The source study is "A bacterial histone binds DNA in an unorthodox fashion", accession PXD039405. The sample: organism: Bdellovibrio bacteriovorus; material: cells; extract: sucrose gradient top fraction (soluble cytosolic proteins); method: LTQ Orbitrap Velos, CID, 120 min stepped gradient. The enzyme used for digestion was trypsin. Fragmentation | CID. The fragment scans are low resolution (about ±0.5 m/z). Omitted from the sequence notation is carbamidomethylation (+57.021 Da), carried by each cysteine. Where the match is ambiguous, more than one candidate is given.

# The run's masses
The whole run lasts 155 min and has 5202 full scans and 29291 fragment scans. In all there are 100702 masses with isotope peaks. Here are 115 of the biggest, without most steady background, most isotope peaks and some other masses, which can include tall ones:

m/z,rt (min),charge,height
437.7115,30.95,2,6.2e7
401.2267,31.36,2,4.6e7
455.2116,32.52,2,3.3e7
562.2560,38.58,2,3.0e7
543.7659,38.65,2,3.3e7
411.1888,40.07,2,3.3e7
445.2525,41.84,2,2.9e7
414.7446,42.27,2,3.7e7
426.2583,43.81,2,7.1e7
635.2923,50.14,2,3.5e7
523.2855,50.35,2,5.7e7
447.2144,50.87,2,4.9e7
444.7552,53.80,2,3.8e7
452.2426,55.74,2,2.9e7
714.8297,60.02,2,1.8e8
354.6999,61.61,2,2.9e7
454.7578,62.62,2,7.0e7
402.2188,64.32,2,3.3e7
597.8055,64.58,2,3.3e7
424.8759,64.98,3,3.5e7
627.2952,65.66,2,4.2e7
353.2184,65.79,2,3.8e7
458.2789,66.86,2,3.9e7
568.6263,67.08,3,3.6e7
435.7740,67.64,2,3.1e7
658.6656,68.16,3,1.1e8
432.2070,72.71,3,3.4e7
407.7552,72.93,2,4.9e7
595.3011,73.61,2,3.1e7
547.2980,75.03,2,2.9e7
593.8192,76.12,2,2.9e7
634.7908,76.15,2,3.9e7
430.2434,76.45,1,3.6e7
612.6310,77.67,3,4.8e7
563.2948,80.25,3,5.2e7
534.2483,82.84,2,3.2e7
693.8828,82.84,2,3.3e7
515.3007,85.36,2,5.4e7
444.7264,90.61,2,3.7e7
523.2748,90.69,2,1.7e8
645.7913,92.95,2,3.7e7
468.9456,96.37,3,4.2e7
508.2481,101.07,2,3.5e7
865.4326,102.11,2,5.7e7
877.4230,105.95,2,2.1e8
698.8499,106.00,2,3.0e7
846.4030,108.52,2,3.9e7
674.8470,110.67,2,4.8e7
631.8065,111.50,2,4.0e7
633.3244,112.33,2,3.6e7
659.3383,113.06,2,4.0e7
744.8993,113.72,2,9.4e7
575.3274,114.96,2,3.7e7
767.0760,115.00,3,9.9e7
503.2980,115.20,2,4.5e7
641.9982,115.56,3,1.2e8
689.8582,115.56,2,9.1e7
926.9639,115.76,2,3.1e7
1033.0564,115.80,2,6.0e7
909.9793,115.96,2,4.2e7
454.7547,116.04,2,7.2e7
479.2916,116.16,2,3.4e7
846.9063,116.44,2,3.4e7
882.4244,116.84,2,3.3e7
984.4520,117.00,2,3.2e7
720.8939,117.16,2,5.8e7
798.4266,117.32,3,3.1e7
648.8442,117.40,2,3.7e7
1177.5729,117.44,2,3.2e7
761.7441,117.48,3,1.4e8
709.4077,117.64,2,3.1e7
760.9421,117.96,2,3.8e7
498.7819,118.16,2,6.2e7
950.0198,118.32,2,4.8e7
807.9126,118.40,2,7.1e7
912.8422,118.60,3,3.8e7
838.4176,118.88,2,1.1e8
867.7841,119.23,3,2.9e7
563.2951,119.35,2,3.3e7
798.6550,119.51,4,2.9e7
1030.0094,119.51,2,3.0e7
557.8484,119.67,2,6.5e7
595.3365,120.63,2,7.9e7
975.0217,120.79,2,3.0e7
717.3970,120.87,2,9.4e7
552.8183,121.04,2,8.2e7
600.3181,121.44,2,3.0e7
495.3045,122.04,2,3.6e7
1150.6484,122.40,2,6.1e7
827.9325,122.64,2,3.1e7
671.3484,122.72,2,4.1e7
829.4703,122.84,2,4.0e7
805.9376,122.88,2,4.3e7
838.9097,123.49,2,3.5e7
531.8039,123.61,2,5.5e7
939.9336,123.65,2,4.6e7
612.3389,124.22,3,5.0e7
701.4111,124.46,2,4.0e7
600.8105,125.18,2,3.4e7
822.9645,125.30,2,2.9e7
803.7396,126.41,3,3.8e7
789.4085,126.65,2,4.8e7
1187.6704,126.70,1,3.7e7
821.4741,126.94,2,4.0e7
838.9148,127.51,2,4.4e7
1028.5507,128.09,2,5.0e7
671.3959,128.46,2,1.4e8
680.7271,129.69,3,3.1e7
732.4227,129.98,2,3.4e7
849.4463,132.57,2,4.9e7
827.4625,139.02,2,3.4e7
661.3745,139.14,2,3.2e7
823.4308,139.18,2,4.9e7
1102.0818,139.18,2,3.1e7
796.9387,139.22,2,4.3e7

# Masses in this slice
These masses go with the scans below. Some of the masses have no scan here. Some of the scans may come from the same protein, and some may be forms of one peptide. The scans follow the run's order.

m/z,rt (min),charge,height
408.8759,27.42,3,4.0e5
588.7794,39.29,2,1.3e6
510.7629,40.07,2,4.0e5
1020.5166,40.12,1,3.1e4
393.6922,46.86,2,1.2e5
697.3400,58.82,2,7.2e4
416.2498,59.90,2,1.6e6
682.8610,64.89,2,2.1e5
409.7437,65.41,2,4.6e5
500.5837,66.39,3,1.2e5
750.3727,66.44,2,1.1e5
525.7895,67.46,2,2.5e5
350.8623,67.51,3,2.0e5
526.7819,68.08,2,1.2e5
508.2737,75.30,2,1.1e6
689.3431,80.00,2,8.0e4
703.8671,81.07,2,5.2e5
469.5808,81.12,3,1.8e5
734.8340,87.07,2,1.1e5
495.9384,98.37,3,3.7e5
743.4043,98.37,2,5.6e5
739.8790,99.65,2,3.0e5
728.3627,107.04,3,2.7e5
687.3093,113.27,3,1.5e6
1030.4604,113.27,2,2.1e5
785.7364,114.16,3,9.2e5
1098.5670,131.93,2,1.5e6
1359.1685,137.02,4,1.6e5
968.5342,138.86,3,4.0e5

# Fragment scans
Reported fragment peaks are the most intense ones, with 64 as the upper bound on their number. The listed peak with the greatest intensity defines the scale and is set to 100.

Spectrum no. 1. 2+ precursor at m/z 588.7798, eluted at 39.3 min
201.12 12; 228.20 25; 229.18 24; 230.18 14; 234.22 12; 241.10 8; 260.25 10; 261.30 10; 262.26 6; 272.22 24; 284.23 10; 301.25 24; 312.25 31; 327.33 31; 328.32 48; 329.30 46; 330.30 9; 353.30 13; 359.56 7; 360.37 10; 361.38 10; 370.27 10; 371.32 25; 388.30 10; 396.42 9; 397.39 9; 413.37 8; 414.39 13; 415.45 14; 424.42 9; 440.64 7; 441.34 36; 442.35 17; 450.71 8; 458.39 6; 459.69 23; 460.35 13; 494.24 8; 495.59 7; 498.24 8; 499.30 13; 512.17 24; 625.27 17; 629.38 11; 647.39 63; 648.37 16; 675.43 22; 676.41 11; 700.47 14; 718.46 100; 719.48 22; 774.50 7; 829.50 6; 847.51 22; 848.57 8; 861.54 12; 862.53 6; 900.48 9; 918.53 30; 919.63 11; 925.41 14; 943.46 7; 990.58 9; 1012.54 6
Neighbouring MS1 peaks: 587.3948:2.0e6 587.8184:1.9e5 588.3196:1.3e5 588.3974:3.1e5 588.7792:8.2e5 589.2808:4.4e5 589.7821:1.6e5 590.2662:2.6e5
Likeliest peptide: EEAEALYHSK (prob. 95%)
From: Keratin, type II cytoskeletal 2 epidermal (KRT2, P35908, Homo sapiens) (or a close relative), a common contaminant
Interpreted peaks: 718.46 -> y6 | 647.39 -> y5 | 441.34 -> b4-H2O | 312.25 -> b3-H2O | 918.53 -> y8 | 371.32 -> y3 | 512.17 -> b5-H2O | 847.51 -> y7 | 719.48 -> y6 isotope | 625.27 -> b6-H2O | 648.37 -> y5 isotope | 700.47 -> y6-H2O | 925.41 -> b8-H2O | 353.30 -> y3-H2O | 234.22 -> y2 | 629.38 -> y5-H2O | 919.63 -> y8 isotope | 424.42 -> y7(2+) | 900.48 -> y8-H2O | 241.10 -> b2-H2O | 848.57 -> y7 isotope | 450.71 -> y8-H2O(2+) | 943.46 -> b8 | 829.50 -> y7-H2O | 1012.54 -> b9-H2O

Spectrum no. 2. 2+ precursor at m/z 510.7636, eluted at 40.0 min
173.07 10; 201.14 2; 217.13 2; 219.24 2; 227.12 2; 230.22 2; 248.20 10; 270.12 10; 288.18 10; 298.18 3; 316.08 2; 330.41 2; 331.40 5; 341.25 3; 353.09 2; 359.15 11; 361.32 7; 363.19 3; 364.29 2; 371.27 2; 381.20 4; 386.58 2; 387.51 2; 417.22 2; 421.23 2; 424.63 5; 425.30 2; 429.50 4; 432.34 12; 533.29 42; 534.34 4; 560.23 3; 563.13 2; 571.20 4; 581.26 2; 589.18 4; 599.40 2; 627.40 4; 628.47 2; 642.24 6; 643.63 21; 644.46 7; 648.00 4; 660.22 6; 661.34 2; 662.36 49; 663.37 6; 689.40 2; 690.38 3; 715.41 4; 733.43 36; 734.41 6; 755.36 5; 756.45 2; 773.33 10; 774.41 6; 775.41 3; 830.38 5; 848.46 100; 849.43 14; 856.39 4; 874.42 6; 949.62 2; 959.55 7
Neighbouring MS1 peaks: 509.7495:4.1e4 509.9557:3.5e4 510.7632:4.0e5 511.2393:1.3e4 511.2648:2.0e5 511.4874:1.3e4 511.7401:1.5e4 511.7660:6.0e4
Likeliest peptide: ATDAETAITK (prob. 99%)
From: Putative hemagglutinin/hemolysin-related protein (Bd0209, Q6MR86)
Interpreted peaks: 848.46 -> y8 | 662.36 -> y6 | 533.29 -> y5 | 733.43 -> y7 | 849.43 -> y8 isotope | 432.34 -> y4 | 359.15 -> b4 | 773.33 -> b8 | 173.07 -> b2 | 270.12 -> b3-H2O | 248.20 -> y2 | 288.18 -> b3 | 361.32 -> y3 | 660.22 -> b7 | 774.41 -> b8 isotope | 642.24 -> b7-H2O | 874.42 -> b9 | 734.41 -> y7 isotope | 663.37 -> y6 isotope | 755.36 -> b8-H2O | 830.38 -> y8-H2O | 715.41 -> y7-H2O | 534.34 -> y5 isotope | 571.20 -> b6-H2O | 589.18 -> b6 | 856.39 -> b9-H2O | 341.25 -> b4-H2O | 230.22 -> y2-H2O | 661.34 -> b7 isotope | 756.45 -> b8-H2O isotope

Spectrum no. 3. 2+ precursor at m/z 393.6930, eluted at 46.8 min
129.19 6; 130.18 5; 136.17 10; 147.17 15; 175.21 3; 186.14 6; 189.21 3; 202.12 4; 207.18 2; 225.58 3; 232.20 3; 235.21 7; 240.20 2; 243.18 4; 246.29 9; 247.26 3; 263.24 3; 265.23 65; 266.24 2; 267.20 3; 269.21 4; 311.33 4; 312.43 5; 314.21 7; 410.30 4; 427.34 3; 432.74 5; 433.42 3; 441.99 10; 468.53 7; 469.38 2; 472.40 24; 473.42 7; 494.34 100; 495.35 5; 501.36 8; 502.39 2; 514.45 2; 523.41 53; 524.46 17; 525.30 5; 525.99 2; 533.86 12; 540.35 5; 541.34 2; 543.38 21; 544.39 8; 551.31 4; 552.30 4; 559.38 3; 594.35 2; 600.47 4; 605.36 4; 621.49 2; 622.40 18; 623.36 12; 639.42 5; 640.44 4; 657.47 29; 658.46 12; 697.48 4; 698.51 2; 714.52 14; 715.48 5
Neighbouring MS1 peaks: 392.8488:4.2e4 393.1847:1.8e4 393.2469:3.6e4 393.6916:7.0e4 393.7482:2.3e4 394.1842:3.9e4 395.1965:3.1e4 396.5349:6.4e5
Likeliest peptide: AGDNNAPK (prob. 25%); else YAFSNGK (prob. 5%)
Different peptides fit this precursor.
From: Peptidase, M23 family (LMANV2_170120, A0AAQ1SML7, Leptospira interrogans), if the peptide is right
Interpreted peaks (first sequence): 472.40 -> b5 | 543.38 -> y5 | 622.40 -> b7-H2O | 147.17 -> y1 | 658.46 -> y6 | 544.39 -> y5 isotope | 473.42 -> b5 isotope | 697.48 -> y7-H2O

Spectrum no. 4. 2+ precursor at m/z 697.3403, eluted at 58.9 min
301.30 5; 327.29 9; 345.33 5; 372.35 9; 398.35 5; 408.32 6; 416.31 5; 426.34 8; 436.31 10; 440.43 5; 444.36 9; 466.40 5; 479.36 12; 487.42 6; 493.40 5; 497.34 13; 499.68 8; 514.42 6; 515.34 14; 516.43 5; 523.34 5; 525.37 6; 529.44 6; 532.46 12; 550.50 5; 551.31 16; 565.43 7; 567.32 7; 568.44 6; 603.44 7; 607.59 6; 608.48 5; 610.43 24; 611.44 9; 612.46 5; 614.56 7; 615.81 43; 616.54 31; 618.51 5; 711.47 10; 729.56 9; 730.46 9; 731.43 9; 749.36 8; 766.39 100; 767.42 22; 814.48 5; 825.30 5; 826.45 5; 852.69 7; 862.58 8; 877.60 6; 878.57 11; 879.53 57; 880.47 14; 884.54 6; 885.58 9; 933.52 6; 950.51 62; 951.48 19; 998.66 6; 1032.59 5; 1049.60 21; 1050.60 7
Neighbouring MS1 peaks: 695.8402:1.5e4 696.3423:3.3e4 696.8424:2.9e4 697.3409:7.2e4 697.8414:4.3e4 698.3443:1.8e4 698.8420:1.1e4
Likeliest peptide: GSTVVAITNDM(+15.99)NR (prob. 99%)
From: ABC transporter, ATP-binding protein (Bd3807, Q6MGW2)
Interpreted peaks: 766.39 -> y6 | 950.51 -> y8 | 879.53 -> y7 | 616.54 -> y11-H2O(2+) | 610.43 -> b7-H2O | 767.42 -> y6 isotope | 1049.60 -> y9 | 951.48 -> y8 isotope | 551.31 -> y4 | 880.47 -> y7 isotope | 515.34 -> b6 | 497.34 -> b6-H2O | 711.47 -> b8-H2O | 436.31 -> y3 | 327.29 -> b4-H2O | 611.44 -> b7-H2O isotope | 444.36 -> b5 | 729.56 -> b8 | 426.34 -> b5-H2O | 749.36 -> y6-NH3 | 1050.60 -> y9 isotope | 933.52 -> y8-NH3 | 525.37 -> y9(2+) | 487.42 -> a6 | 826.45 -> b9-NH3 | 345.33 -> b4 | 416.31 -> a5 | 1032.59 -> y9-NH3 | 440.43 -> y7(2+) | 516.43 -> b6 isotope

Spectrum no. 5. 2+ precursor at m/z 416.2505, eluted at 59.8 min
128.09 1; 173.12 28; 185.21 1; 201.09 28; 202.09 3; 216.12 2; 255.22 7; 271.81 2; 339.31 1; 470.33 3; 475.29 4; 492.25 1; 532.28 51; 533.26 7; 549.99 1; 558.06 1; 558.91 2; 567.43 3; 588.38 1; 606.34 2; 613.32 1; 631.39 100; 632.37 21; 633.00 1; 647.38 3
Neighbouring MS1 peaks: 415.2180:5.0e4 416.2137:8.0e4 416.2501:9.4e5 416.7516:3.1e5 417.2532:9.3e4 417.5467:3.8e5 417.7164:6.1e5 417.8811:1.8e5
Likeliest peptide: SLVGLGGTK (prob. 85%)
From: Keratin, type II cytoskeletal 2 epidermal (KRT2, P35908, Homo sapiens) (or a close relative), a common contaminant
Interpreted peaks: 631.39 -> y7 | 532.28 -> y6 | 201.09 -> b2 | 173.12 -> a2 | 632.37 -> y7 isotope | 533.26 -> y6 isotope | 475.29 -> y5 | 470.33 -> b5

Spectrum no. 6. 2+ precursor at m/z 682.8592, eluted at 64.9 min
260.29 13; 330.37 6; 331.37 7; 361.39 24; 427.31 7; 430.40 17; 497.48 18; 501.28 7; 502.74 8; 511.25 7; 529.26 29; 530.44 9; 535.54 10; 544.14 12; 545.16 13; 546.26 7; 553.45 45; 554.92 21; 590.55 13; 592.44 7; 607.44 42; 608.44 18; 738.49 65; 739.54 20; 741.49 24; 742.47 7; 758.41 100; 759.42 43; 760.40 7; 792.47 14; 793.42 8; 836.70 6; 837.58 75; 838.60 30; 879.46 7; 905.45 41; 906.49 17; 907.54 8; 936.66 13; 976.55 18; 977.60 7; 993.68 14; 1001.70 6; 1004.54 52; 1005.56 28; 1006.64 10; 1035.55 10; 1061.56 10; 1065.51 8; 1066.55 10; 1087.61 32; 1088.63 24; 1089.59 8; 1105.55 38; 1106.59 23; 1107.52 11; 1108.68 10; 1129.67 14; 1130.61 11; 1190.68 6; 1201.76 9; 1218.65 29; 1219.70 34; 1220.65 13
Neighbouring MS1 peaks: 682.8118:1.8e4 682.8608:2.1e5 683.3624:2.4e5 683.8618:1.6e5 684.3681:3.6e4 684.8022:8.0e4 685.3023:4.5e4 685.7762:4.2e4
Likeliest peptide: RTAAENDFVTLK (prob. 85%)
From: Keratin, type II cytoskeletal 2 epidermal (KRT2, P35908, Homo sapiens) (or a close relative), a common contaminant
Interpreted peaks: 758.41 -> b7 | 1004.54 -> b9 | 553.45 -> b10(2+) | 759.42 -> b7 isotope | 607.44 -> y5 | 905.45 -> b8 | 1105.55 -> b10 | 1087.61 -> b10-H2O | 1218.65 -> b11 | 529.26 -> b5 | 1005.56 -> b9 isotope | 361.39 -> y3 | 1088.63 -> b10-H2O isotope | 1106.59 -> b10 isotope | 976.55 -> a9 | 608.44 -> y5 isotope | 906.49 -> b8 isotope | 260.29 -> y2 | 530.44 -> b5 isotope | 502.74 -> b9(2+) | 501.28 -> a5 | 511.25 -> b5-H2O

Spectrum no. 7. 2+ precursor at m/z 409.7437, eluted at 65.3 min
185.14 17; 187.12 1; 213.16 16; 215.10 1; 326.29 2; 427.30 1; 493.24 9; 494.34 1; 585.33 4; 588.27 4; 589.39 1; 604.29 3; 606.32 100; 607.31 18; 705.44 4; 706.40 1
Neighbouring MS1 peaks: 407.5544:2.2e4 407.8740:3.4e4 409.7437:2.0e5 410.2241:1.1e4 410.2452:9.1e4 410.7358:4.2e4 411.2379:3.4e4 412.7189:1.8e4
Likeliest peptide: IVLTGMGK (prob. 99%)
From: Polysialic acid capsule expression protein (kpsF, Q6MPN9)
Interpreted peaks: 606.32 -> y6 | 607.31 -> y6 isotope | 185.14 -> a2 | 213.16 -> b2 | 493.24 -> y5 | 705.44 -> y7 | 588.27 -> y6-H2O | 326.29 -> b3 | 187.12 -> y2-NH3 | 494.34 -> y5 isotope | 706.40 -> y7 isotope | 427.30 -> b4

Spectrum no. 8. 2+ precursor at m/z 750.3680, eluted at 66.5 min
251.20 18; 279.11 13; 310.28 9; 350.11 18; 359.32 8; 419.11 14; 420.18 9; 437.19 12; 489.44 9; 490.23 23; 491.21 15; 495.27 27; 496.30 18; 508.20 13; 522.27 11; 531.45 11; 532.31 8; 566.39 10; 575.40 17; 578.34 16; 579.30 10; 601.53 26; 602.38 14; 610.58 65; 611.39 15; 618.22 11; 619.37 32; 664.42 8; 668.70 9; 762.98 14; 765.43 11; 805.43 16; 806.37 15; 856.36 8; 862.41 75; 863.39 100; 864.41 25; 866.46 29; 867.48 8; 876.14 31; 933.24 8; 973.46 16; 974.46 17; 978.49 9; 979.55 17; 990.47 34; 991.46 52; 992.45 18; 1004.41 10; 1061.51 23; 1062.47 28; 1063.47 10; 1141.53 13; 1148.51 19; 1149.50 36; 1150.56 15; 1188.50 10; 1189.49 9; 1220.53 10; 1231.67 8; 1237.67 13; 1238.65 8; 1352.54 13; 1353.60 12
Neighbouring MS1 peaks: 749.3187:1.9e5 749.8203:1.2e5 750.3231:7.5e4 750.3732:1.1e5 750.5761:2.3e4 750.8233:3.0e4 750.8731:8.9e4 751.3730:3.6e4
Likeliest peptide: YVEELTSRYPDK (prob. 90%)
From: Uncharacterized protein (Bd2092, Q6MLC1)
Interpreted peaks: 619.37 -> y10(2+) | 866.46 -> y7 | 490.23 -> y8(2+) or b8(2+) | 979.55 -> y8 | 1141.53 -> b9 | 1237.67 -> y10 | 522.27 -> y4 | 765.43 -> y6 | 1220.53 -> b10-H2O or y10-NH3 | 978.49 -> b8 | 867.48 -> y7 isotope | 359.32 -> y3

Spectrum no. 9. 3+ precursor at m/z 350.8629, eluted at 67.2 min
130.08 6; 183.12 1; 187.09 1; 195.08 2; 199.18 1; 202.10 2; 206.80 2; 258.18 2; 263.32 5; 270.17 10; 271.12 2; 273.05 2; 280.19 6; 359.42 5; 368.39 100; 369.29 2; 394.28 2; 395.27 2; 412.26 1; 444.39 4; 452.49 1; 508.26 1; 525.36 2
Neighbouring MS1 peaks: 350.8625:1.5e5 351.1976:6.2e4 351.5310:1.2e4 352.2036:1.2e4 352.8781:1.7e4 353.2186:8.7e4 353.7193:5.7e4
Likeliest peptide: EWPIIQHK (prob. 99%)
From: Gamma-glutamylcyclotransferase (Bd1350, Q6MNB0)
Interpreted peaks: 368.39 -> y6(2+) | 130.08 -> y1-NH3 | 263.32 -> y4(2+) | 525.36 -> y4

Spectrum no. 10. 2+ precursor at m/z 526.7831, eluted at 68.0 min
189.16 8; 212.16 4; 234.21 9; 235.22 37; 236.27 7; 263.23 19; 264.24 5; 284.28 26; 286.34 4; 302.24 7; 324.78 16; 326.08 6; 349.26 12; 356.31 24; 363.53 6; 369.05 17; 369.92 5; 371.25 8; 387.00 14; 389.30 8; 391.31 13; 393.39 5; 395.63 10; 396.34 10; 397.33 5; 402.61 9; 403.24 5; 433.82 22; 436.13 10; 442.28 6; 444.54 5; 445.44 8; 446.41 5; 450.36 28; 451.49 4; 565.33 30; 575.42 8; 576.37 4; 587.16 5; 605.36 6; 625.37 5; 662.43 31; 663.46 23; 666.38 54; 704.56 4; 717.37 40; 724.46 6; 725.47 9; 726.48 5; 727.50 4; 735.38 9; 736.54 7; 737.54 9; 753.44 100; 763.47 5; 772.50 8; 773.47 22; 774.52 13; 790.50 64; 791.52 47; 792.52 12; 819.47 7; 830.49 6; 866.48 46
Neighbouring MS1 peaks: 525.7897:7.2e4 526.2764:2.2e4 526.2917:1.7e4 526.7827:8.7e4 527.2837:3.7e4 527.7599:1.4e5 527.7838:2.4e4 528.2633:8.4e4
Likeliest peptide: YVQSLIDSK (prob. 99%)
From: DUF2799 domain-containing protein (Bd3567, Q6MHH7)
Interpreted peaks: 790.50 -> y7 | 235.22 -> a2 | 662.43 -> y6 | 773.47 -> y7-NH3 | 263.23 -> b2 | 391.31 -> b3 | 774.52 -> y7-NH3 isotope | 349.26 -> y3 | 234.21 -> y2 | 772.50 -> y7-H2O | 575.42 -> y5 | 819.47 -> b7 | 704.56 -> b6

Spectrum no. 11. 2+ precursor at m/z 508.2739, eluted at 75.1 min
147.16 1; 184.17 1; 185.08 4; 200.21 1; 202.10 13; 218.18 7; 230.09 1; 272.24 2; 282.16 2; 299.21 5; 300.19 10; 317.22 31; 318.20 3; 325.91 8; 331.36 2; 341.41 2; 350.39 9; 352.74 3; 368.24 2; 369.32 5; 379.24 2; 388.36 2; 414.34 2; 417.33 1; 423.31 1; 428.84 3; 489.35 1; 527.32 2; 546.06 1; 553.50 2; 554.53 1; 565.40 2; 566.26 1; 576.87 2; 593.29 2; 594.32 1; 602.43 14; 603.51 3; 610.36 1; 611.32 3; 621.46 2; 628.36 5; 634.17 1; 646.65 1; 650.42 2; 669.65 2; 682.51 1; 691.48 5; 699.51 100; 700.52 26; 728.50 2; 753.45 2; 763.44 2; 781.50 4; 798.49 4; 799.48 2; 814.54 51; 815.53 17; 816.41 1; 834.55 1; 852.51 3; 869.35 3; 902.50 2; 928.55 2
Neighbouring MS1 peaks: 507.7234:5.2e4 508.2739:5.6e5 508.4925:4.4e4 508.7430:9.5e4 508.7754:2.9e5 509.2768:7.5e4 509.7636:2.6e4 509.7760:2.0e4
Likeliest peptide: SNDPLTGLAK (prob. 99%)
From: Polysialic acid capsule expression protein (kpsF, Q6MPN9)
Interpreted peaks: 699.51 -> y7 | 814.54 -> y8 | 317.22 -> b3 | 700.52 -> y7 isotope | 815.53 -> y8 isotope | 602.43 -> y6 | 202.10 -> b2 | 300.19 -> b3-NH3 | 350.39 -> y7(2+) | 218.18 -> y2 | 628.36 -> b6 | 299.21 -> b3-H2O | 798.49 -> b8 | 185.08 -> b2-NH3 | 781.50 -> b8-NH3 | 603.51 -> y6 isotope | 852.51 -> b9-NH3 | 611.32 -> b6-NH3 | 869.35 -> b9 | 527.32 -> b5 | 799.48 -> b8 isotope

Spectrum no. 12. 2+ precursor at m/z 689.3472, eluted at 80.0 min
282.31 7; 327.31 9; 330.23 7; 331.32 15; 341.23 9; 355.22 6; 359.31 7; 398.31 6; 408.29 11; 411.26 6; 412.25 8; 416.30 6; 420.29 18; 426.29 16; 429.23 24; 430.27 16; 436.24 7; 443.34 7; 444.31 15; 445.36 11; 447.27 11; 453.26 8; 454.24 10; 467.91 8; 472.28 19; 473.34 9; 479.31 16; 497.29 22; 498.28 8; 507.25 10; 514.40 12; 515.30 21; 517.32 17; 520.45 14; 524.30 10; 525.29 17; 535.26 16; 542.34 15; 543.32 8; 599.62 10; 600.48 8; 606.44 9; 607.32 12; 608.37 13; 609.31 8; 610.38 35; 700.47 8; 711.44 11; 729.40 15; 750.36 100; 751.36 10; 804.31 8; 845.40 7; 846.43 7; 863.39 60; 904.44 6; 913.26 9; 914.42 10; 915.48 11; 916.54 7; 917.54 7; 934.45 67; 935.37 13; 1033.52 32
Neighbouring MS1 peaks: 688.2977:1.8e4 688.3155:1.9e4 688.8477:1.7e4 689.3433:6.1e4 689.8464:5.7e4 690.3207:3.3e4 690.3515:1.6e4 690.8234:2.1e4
Compared with scan 4, the neutral mass is about 15.99 Da lighter. The peaks in common include scan 4's b5, b6 and b8. Moved by the same mass: scan 4's y3 to 420.29, y4 to 535.26, y6 to 750.36, y7 to 863.39, y8 to 934.45.
Likeliest peptide: GSTVVAITNDMNR (prob. 90%)
From: ABC transporter, ATP-binding protein (Bd3807, Q6MGW2)
Interpreted peaks: 750.36 -> y6 | 934.45 -> y8 | 863.39 -> y7 | 610.38 -> b7-H2O | 1033.52 -> y9 | 497.29 -> b6-H2O | 515.30 -> b6 | 420.29 -> y3 | 517.32 -> y9(2+) or y4-H2O | 535.26 -> y4 | 426.29 -> b5-H2O | 444.31 -> b5 | 729.40 -> b8 | 935.37 -> y8 isotope | 711.44 -> b8-H2O | 751.36 -> y6 isotope | 467.91 -> y8(2+) | 846.43 -> y7-NH3 | 845.40 -> y7-H2O | 416.30 -> a5

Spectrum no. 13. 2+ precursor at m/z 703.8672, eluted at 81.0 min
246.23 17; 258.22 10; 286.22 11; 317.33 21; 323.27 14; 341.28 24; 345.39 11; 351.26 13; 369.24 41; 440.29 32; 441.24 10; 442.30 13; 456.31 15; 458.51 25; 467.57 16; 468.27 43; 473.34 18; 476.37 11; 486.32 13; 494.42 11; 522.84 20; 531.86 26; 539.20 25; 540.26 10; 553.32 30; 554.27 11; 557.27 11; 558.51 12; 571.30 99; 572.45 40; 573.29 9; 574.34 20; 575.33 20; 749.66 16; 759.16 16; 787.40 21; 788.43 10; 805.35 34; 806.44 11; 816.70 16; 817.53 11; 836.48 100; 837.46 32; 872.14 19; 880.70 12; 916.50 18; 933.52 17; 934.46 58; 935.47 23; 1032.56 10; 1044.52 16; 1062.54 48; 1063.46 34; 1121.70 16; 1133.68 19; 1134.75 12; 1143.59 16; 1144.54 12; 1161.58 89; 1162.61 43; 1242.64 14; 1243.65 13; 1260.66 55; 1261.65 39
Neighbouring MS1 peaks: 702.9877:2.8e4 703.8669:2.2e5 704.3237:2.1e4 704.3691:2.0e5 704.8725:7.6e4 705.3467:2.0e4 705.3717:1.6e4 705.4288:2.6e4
Likeliest peptide: ERLGDSFEQVVK (prob. 99%)
From: Polysialic acid capsule expression protein (kpsF, Q6MPN9)
Interpreted peaks: 836.48 -> y7 | 571.30 -> b5 | 1161.58 -> b10 | 934.46 -> b8 | 1260.66 -> b11 | 1062.54 -> b9 | 1162.61 -> b10 isotope | 572.45 -> b5 isotope | 1261.65 -> b11 isotope | 805.35 -> b7 | 1063.46 -> b9 isotope | 837.46 -> y7 isotope | 553.32 -> b5-H2O | 935.47 -> b8 isotope | 787.40 -> b7-H2O | 473.34 -> y4 | 916.50 -> b8-H2O | 933.52 -> y8-H2O | 246.23 -> y2 | 1121.70 -> y10 | 1044.52 -> b9-H2O | 1143.59 -> b10-H2O | 456.31 -> b4 | 1242.64 -> b11-H2O | 345.39 -> y3 | 806.44 -> b7 isotope | 286.22 -> b2 | 476.37 -> y8(2+) | 258.22 -> a2

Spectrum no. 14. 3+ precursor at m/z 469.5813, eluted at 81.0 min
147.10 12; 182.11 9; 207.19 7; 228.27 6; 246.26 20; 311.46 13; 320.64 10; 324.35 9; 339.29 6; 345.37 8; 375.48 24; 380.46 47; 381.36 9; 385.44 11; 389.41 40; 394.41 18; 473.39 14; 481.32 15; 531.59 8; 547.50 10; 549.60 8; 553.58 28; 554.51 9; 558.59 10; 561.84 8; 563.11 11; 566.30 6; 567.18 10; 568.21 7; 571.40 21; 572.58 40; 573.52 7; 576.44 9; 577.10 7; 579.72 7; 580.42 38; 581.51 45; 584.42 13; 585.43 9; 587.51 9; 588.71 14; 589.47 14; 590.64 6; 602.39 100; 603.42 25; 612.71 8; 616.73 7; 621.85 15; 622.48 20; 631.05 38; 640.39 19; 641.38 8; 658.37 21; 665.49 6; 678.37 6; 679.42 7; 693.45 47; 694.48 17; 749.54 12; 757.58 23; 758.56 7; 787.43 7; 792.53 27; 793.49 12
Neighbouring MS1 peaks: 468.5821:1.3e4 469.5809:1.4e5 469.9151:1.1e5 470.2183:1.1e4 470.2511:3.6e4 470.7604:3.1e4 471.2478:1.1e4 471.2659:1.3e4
Same neutral mass as scan 13, in a different charge state and at about the same time. Recurring here: that scan's b5, y2, y3 and y4.
Likeliest peptide: ERLGDSFEQVVK (prob. 99%)
From: Polysialic acid capsule expression protein (kpsF, Q6MPN9)
Interpreted peaks: 602.39 -> y5 | 581.51 -> b10(2+) | 572.58 -> b10-H2O(2+) | 631.05 -> b11(2+) | 603.42 -> y5 isotope | 375.48 -> y6(2+) | 571.40 -> b5 | 658.37 -> b6 | 246.26 -> y2 | 640.39 -> b6-H2O | 394.41 -> b7-H2O(2+) | 621.85 -> b11-H2O(2+) | 473.39 -> y4 | 584.42 -> y5-H2O | 147.10 -> y1 | 749.54 -> y6 | 345.37 -> y3 | 787.43 -> b7-H2O | 228.27 -> y2-H2O

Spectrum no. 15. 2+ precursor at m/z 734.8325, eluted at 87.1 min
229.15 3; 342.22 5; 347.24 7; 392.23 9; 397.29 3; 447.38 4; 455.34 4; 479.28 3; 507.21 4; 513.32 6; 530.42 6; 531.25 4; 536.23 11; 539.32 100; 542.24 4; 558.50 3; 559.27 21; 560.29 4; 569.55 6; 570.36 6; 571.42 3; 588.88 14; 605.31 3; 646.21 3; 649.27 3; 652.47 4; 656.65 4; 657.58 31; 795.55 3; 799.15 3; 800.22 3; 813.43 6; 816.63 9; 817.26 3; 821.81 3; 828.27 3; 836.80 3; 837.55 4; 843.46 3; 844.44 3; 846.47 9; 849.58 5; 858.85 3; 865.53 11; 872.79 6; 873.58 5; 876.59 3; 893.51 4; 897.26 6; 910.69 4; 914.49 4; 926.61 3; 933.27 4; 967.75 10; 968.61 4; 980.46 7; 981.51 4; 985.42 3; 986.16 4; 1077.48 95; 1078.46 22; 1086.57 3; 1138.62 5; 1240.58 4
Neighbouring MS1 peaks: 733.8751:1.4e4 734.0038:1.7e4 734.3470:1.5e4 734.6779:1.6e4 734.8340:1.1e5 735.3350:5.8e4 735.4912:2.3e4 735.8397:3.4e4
Likeliest peptide: DLYPDEISGGM(+15.99)QK (prob. 99%)
From: ABC transporter, ATP-binding protein (Bd3807, Q6MGW2)
Interpreted peaks: 539.32 -> y10(2+) | 1077.48 -> y10 | 1078.46 -> y10 isotope | 865.53 -> y8 | 536.23 -> y5 | 846.47 -> b7 | 392.23 -> b3 | 980.46 -> y9 | 1240.58 -> y11 | 981.51 -> y9 isotope | 479.28 -> y4 | 605.31 -> y6-H2O | 229.15 -> b2

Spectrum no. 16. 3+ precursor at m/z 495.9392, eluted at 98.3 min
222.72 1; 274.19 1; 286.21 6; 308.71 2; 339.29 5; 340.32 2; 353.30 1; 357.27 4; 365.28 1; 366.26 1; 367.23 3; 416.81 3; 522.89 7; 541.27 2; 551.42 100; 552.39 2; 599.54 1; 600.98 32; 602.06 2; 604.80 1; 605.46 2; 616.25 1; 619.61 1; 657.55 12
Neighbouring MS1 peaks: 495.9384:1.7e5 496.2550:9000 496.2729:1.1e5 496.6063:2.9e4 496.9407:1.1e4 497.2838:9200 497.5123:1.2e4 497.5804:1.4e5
Likeliest peptide: GDLVGVITDGDIRR (prob. 99%)
From: Polysialic acid capsule expression protein (kpsF, Q6MPN9)
Interpreted peaks: 551.42 -> y10(2+) | 600.98 -> y11(2+) | 657.55 -> y12(2+) | 522.89 -> y9(2+) | 286.21 -> b3 | 416.81 -> y7(2+) | 367.23 -> b4-H2O

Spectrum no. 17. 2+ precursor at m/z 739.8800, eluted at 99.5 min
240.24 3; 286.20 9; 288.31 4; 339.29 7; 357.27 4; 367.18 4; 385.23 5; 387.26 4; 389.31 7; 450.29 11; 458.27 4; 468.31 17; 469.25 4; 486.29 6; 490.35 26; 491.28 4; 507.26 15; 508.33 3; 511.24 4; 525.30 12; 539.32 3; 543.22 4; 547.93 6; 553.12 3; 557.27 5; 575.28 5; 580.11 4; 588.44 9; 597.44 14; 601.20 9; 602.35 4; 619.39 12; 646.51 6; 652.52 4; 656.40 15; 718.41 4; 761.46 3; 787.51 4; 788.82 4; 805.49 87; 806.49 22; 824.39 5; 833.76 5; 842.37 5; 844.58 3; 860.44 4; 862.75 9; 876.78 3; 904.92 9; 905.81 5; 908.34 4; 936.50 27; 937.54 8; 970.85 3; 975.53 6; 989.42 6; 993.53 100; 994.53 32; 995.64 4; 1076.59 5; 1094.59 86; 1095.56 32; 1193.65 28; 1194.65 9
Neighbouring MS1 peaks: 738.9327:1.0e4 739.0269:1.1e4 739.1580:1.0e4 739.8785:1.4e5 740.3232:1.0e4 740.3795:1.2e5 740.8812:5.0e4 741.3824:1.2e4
Likeliest peptide: EGVVTGMSVETTLR (prob. 99%)
From: Gamma-glutamylcyclotransferase (Bd1350, Q6MNB0)
Interpreted peaks: 993.53 -> y9 | 805.49 -> y7 | 1094.59 -> y10 | 994.53 -> y9 isotope | 1095.56 -> y10 isotope | 1193.65 -> y11 | 936.50 -> y8 | 490.35 -> y4 | 806.49 -> y7 isotope | 468.31 -> b5-H2O | 656.40 -> b7-H2O | 597.44 -> y11(2+) | 525.30 -> b6-H2O | 619.39 -> y5 | 588.44 -> y11-H2O(2+) | 286.20 -> b3 | 1194.65 -> y11 isotope | 937.54 -> y8 isotope | 389.31 -> y3 | 989.42 -> b10 | 486.29 -> b5 | 547.93 -> y10(2+) | 975.53 -> y9-H2O | 385.23 -> b4 | 842.37 -> b9-H2O | 1076.59 -> y10-H2O | 357.27 -> a4 | 458.27 -> a5 | 469.25 -> b5-H2O isotope | 491.28 -> y4 isotope | 288.31 -> y2 | 367.18 -> b4-H2O | 543.22 -> b6 | 787.51 -> y7-H2O | 860.44 -> b9 | 718.41 -> y6 | 761.46 -> b8

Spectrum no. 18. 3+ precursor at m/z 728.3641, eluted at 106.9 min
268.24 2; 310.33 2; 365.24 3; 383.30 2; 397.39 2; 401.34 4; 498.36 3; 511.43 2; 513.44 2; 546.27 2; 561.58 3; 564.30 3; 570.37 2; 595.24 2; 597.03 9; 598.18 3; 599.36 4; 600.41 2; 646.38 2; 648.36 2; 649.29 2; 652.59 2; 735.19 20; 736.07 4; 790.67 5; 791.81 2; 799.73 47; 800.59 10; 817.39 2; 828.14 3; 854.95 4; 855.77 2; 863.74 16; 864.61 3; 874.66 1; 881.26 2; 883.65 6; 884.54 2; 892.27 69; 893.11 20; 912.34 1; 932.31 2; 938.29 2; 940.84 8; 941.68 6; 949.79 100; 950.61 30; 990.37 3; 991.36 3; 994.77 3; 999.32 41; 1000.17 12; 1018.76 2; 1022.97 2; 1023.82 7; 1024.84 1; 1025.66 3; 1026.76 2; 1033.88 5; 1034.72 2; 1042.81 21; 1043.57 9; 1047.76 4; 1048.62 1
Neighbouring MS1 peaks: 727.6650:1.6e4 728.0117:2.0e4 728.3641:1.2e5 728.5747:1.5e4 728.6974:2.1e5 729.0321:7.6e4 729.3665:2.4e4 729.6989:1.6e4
Likeliest peptide: VSVDGQEFEATAFVTSPSRR (prob. 90%)
From: Gamma-glutamylcyclotransferase (Bd1350, Q6MNB0)
Interpreted peaks: 949.79 -> y17(2+) | 892.27 -> y16(2+) | 799.73 -> y14(2+) | 999.32 -> y18(2+) | 1042.81 -> y19(2+) | 735.19 -> y13(2+) | 863.74 -> y15(2+) | 597.03 -> y11(2+) | 940.84 -> y17-H2O(2+) or y17-NH3(2+) | 561.58 -> y10(2+) | 498.36 -> y4-NH3 | 268.24 -> b3-H2O

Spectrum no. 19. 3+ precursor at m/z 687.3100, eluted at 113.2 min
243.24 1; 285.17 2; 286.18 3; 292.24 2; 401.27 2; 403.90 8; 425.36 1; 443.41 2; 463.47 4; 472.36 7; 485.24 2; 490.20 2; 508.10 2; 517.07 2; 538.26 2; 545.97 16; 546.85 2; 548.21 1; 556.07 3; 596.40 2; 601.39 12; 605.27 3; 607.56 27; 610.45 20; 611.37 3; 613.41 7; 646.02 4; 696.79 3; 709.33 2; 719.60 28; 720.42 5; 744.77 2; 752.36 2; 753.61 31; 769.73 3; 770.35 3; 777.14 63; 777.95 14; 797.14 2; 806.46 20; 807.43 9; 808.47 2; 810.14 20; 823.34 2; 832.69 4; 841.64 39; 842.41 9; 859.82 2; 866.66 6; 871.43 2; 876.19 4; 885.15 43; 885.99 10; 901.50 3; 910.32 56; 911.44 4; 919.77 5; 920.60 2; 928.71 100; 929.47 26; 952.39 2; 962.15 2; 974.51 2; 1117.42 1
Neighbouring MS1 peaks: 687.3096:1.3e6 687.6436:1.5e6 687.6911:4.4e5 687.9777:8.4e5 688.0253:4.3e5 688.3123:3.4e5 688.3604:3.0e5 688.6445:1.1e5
Likeliest peptide: GFSSEDFAEFHPGGSLGYR (prob. 99%)
From: Polysialic acid capsule expression protein (kpsF, Q6MPN9)
Interpreted peaks: 928.71 -> y17(2+) | 777.14 -> y14(2+) or b15(2+) | 885.15 -> y16(2+) | 841.64 -> y15(2+) | 719.60 -> y13(2+) | 806.46 -> y8 | 610.45 -> y11(2+) | 545.97 -> y10(2+) | 601.39 -> y11-H2O(2+) | 807.43 -> y8 isotope | 403.90 -> y8(2+) | 472.36 -> y9(2+) | 646.02 -> y12(2+) | 770.35 -> b7 | 605.27 -> b6-H2O | 709.33 -> y7 | 952.39 -> b9-H2O | 752.36 -> b7-H2O | 1117.42 -> b10

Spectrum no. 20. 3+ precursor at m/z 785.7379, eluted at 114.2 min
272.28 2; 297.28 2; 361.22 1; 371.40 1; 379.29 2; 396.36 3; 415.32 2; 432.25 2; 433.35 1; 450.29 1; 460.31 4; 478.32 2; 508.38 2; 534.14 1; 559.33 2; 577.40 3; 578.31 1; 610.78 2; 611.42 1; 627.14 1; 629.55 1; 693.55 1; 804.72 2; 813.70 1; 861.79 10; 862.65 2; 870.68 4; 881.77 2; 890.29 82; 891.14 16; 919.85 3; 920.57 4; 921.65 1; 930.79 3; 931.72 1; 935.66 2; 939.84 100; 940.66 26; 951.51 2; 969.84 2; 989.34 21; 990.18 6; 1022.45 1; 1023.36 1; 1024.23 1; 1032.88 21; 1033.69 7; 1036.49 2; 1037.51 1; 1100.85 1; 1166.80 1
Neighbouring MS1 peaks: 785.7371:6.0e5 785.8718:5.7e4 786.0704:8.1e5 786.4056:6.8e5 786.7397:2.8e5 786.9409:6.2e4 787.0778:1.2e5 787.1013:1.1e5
Likeliest peptide: no peptide assigned

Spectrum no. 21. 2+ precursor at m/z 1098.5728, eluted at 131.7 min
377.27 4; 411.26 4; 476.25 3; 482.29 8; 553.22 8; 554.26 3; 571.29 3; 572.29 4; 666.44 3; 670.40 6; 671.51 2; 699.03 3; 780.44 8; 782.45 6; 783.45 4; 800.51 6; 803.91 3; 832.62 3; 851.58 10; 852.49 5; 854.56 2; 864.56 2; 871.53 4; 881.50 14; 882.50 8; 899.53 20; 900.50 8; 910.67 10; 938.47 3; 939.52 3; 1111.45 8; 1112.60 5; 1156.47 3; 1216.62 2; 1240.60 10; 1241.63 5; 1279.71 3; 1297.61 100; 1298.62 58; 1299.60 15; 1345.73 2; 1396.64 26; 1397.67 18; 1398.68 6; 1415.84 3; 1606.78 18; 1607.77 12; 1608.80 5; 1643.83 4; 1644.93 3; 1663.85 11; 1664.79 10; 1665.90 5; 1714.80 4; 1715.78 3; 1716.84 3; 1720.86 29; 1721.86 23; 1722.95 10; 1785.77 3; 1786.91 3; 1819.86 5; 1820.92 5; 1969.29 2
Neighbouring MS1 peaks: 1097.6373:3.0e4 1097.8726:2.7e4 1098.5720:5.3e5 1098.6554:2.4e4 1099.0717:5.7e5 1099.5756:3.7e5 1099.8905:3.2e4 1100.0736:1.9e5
Likeliest peptide: unknown

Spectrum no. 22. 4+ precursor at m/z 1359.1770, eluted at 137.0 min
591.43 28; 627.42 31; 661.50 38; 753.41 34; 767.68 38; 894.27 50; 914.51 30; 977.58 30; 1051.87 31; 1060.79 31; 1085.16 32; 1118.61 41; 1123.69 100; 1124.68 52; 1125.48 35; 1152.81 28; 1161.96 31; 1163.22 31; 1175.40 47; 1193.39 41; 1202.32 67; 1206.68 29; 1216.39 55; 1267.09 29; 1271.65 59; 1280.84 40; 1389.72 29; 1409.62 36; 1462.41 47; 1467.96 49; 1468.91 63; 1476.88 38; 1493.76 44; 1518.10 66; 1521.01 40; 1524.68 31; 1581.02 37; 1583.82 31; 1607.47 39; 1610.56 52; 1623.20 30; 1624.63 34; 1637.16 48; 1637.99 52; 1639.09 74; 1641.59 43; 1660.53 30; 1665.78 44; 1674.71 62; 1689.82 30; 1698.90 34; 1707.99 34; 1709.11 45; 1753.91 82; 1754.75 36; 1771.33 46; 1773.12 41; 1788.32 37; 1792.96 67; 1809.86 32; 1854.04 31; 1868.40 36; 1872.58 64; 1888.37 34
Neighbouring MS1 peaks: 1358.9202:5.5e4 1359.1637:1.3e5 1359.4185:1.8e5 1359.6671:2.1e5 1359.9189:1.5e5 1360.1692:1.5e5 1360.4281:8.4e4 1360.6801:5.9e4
Likeliest peptide: unidentified

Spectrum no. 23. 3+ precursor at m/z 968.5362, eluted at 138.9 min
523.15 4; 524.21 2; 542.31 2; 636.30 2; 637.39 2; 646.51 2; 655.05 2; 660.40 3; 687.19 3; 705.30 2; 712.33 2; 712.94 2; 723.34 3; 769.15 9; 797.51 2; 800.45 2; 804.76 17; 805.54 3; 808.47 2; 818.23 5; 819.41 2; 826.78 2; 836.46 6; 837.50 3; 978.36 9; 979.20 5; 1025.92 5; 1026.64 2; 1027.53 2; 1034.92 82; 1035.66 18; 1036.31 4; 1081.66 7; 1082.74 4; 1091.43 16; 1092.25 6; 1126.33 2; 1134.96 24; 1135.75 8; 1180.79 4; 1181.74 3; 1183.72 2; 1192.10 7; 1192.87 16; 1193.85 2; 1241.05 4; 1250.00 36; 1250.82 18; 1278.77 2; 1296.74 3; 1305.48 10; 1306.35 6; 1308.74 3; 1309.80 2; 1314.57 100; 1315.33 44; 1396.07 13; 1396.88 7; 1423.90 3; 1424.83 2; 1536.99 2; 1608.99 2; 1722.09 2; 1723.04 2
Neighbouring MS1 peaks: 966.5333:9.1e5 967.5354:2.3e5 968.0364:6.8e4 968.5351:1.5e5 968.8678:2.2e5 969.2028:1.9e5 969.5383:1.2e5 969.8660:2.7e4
Likeliest peptide: none found

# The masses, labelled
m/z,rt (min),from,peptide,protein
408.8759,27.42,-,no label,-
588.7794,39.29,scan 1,EEAEALYHSK,"KRT2 of Homo sapiens (or a close relative), a contaminant"
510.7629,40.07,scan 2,ATDAETAITK,Putative hemagglutinin/hemolysin-related protein (Q6MR86)
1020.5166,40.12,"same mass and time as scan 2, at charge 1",ATDAETAITK,Putative hemagglutinin/hemolysin-related protein (Q6MR86)
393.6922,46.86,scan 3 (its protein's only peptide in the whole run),AGDNNAPK (only a guess),"Peptidase, M23 family (A0AAQ1SML7), if the peptide is right (rests on one peptide)"
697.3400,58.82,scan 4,GSTVVAITNDM(+15.99)NR,"ABC transporter, ATP-binding protein (Q6MGW2)"
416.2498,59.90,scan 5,SLVGLGGTK,"KRT2 of Homo sapiens (or a close relative), a contaminant"
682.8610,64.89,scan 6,RTAAENDFVTLK,"KRT2 of Homo sapiens (or a close relative), a contaminant"
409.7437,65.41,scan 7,IVLTGMGK,kpsF
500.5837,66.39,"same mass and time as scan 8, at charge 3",YVEELTSRYPDK,Uncharacterized protein (Q6MLC1)
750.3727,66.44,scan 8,YVEELTSRYPDK,Uncharacterized protein (Q6MLC1)
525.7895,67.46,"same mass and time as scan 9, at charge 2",EWPIIQHK,Gamma-glutamylcyclotransferase (Q6MNB0)
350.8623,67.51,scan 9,EWPIIQHK,Gamma-glutamylcyclotransferase (Q6MNB0)
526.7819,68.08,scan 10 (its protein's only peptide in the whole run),YVQSLIDSK,DUF2799 domain-containing protein (Q6MHH7) (rests on one peptide)
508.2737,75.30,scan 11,SNDPLTGLAK,kpsF
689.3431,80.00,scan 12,GSTVVAITNDMNR,"ABC transporter, ATP-binding protein (Q6MGW2)"
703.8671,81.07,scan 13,ERLGDSFEQVVK,kpsF
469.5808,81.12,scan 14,ERLGDSFEQVVK,kpsF
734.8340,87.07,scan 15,DLYPDEISGGM(+15.99)QK,"ABC transporter, ATP-binding protein (Q6MGW2)"
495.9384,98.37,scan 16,GDLVGVITDGDIRR,kpsF
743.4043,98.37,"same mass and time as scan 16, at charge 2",GDLVGVITDGDIRR,kpsF
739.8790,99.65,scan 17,EGVVTGMSVETTLR,Gamma-glutamylcyclotransferase (Q6MNB0)
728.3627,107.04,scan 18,VSVDGQEFEATAFVTSPSRR,Gamma-glutamylcyclotransferase (Q6MNB0)
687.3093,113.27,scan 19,GFSSEDFAEFHPGGSLGYR,kpsF
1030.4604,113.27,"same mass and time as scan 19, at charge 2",GFSSEDFAEFHPGGSLGYR,kpsF
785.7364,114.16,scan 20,no label,-
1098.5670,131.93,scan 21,no label,-
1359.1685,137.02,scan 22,no label,-
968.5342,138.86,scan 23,no label,-

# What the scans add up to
- Scans 1, 5 and 6: 3 peptides of Keratin, type II cytoskeletal 2 epidermal (KRT2, P35908, Homo sapiens), a common contaminant. These scans cover residues 62-70, 275-286 and 365-374 of its 639 residues.
- Scans 4, 12 and 15: 2 peptides of ABC transporter, ATP-binding protein (Bd3807, Q6MGW2). These scans cover residues 134-146 and 190-202 of its 252 residues.
- Scans 7, 11, 13, 14, 16 and 19: 5 peptides of Polysialic acid capsule expression protein (kpsF, Q6MPN9). These scans cover residues 24-35, 44-51, 175-193, 240-253 and 258-267 of its 326 residues.
- Scans 9, 17 and 18: 3 peptides of Gamma-glutamylcyclotransferase (Bd1350, Q6MNB0). These scans cover residues 97-138 of its 177 residues.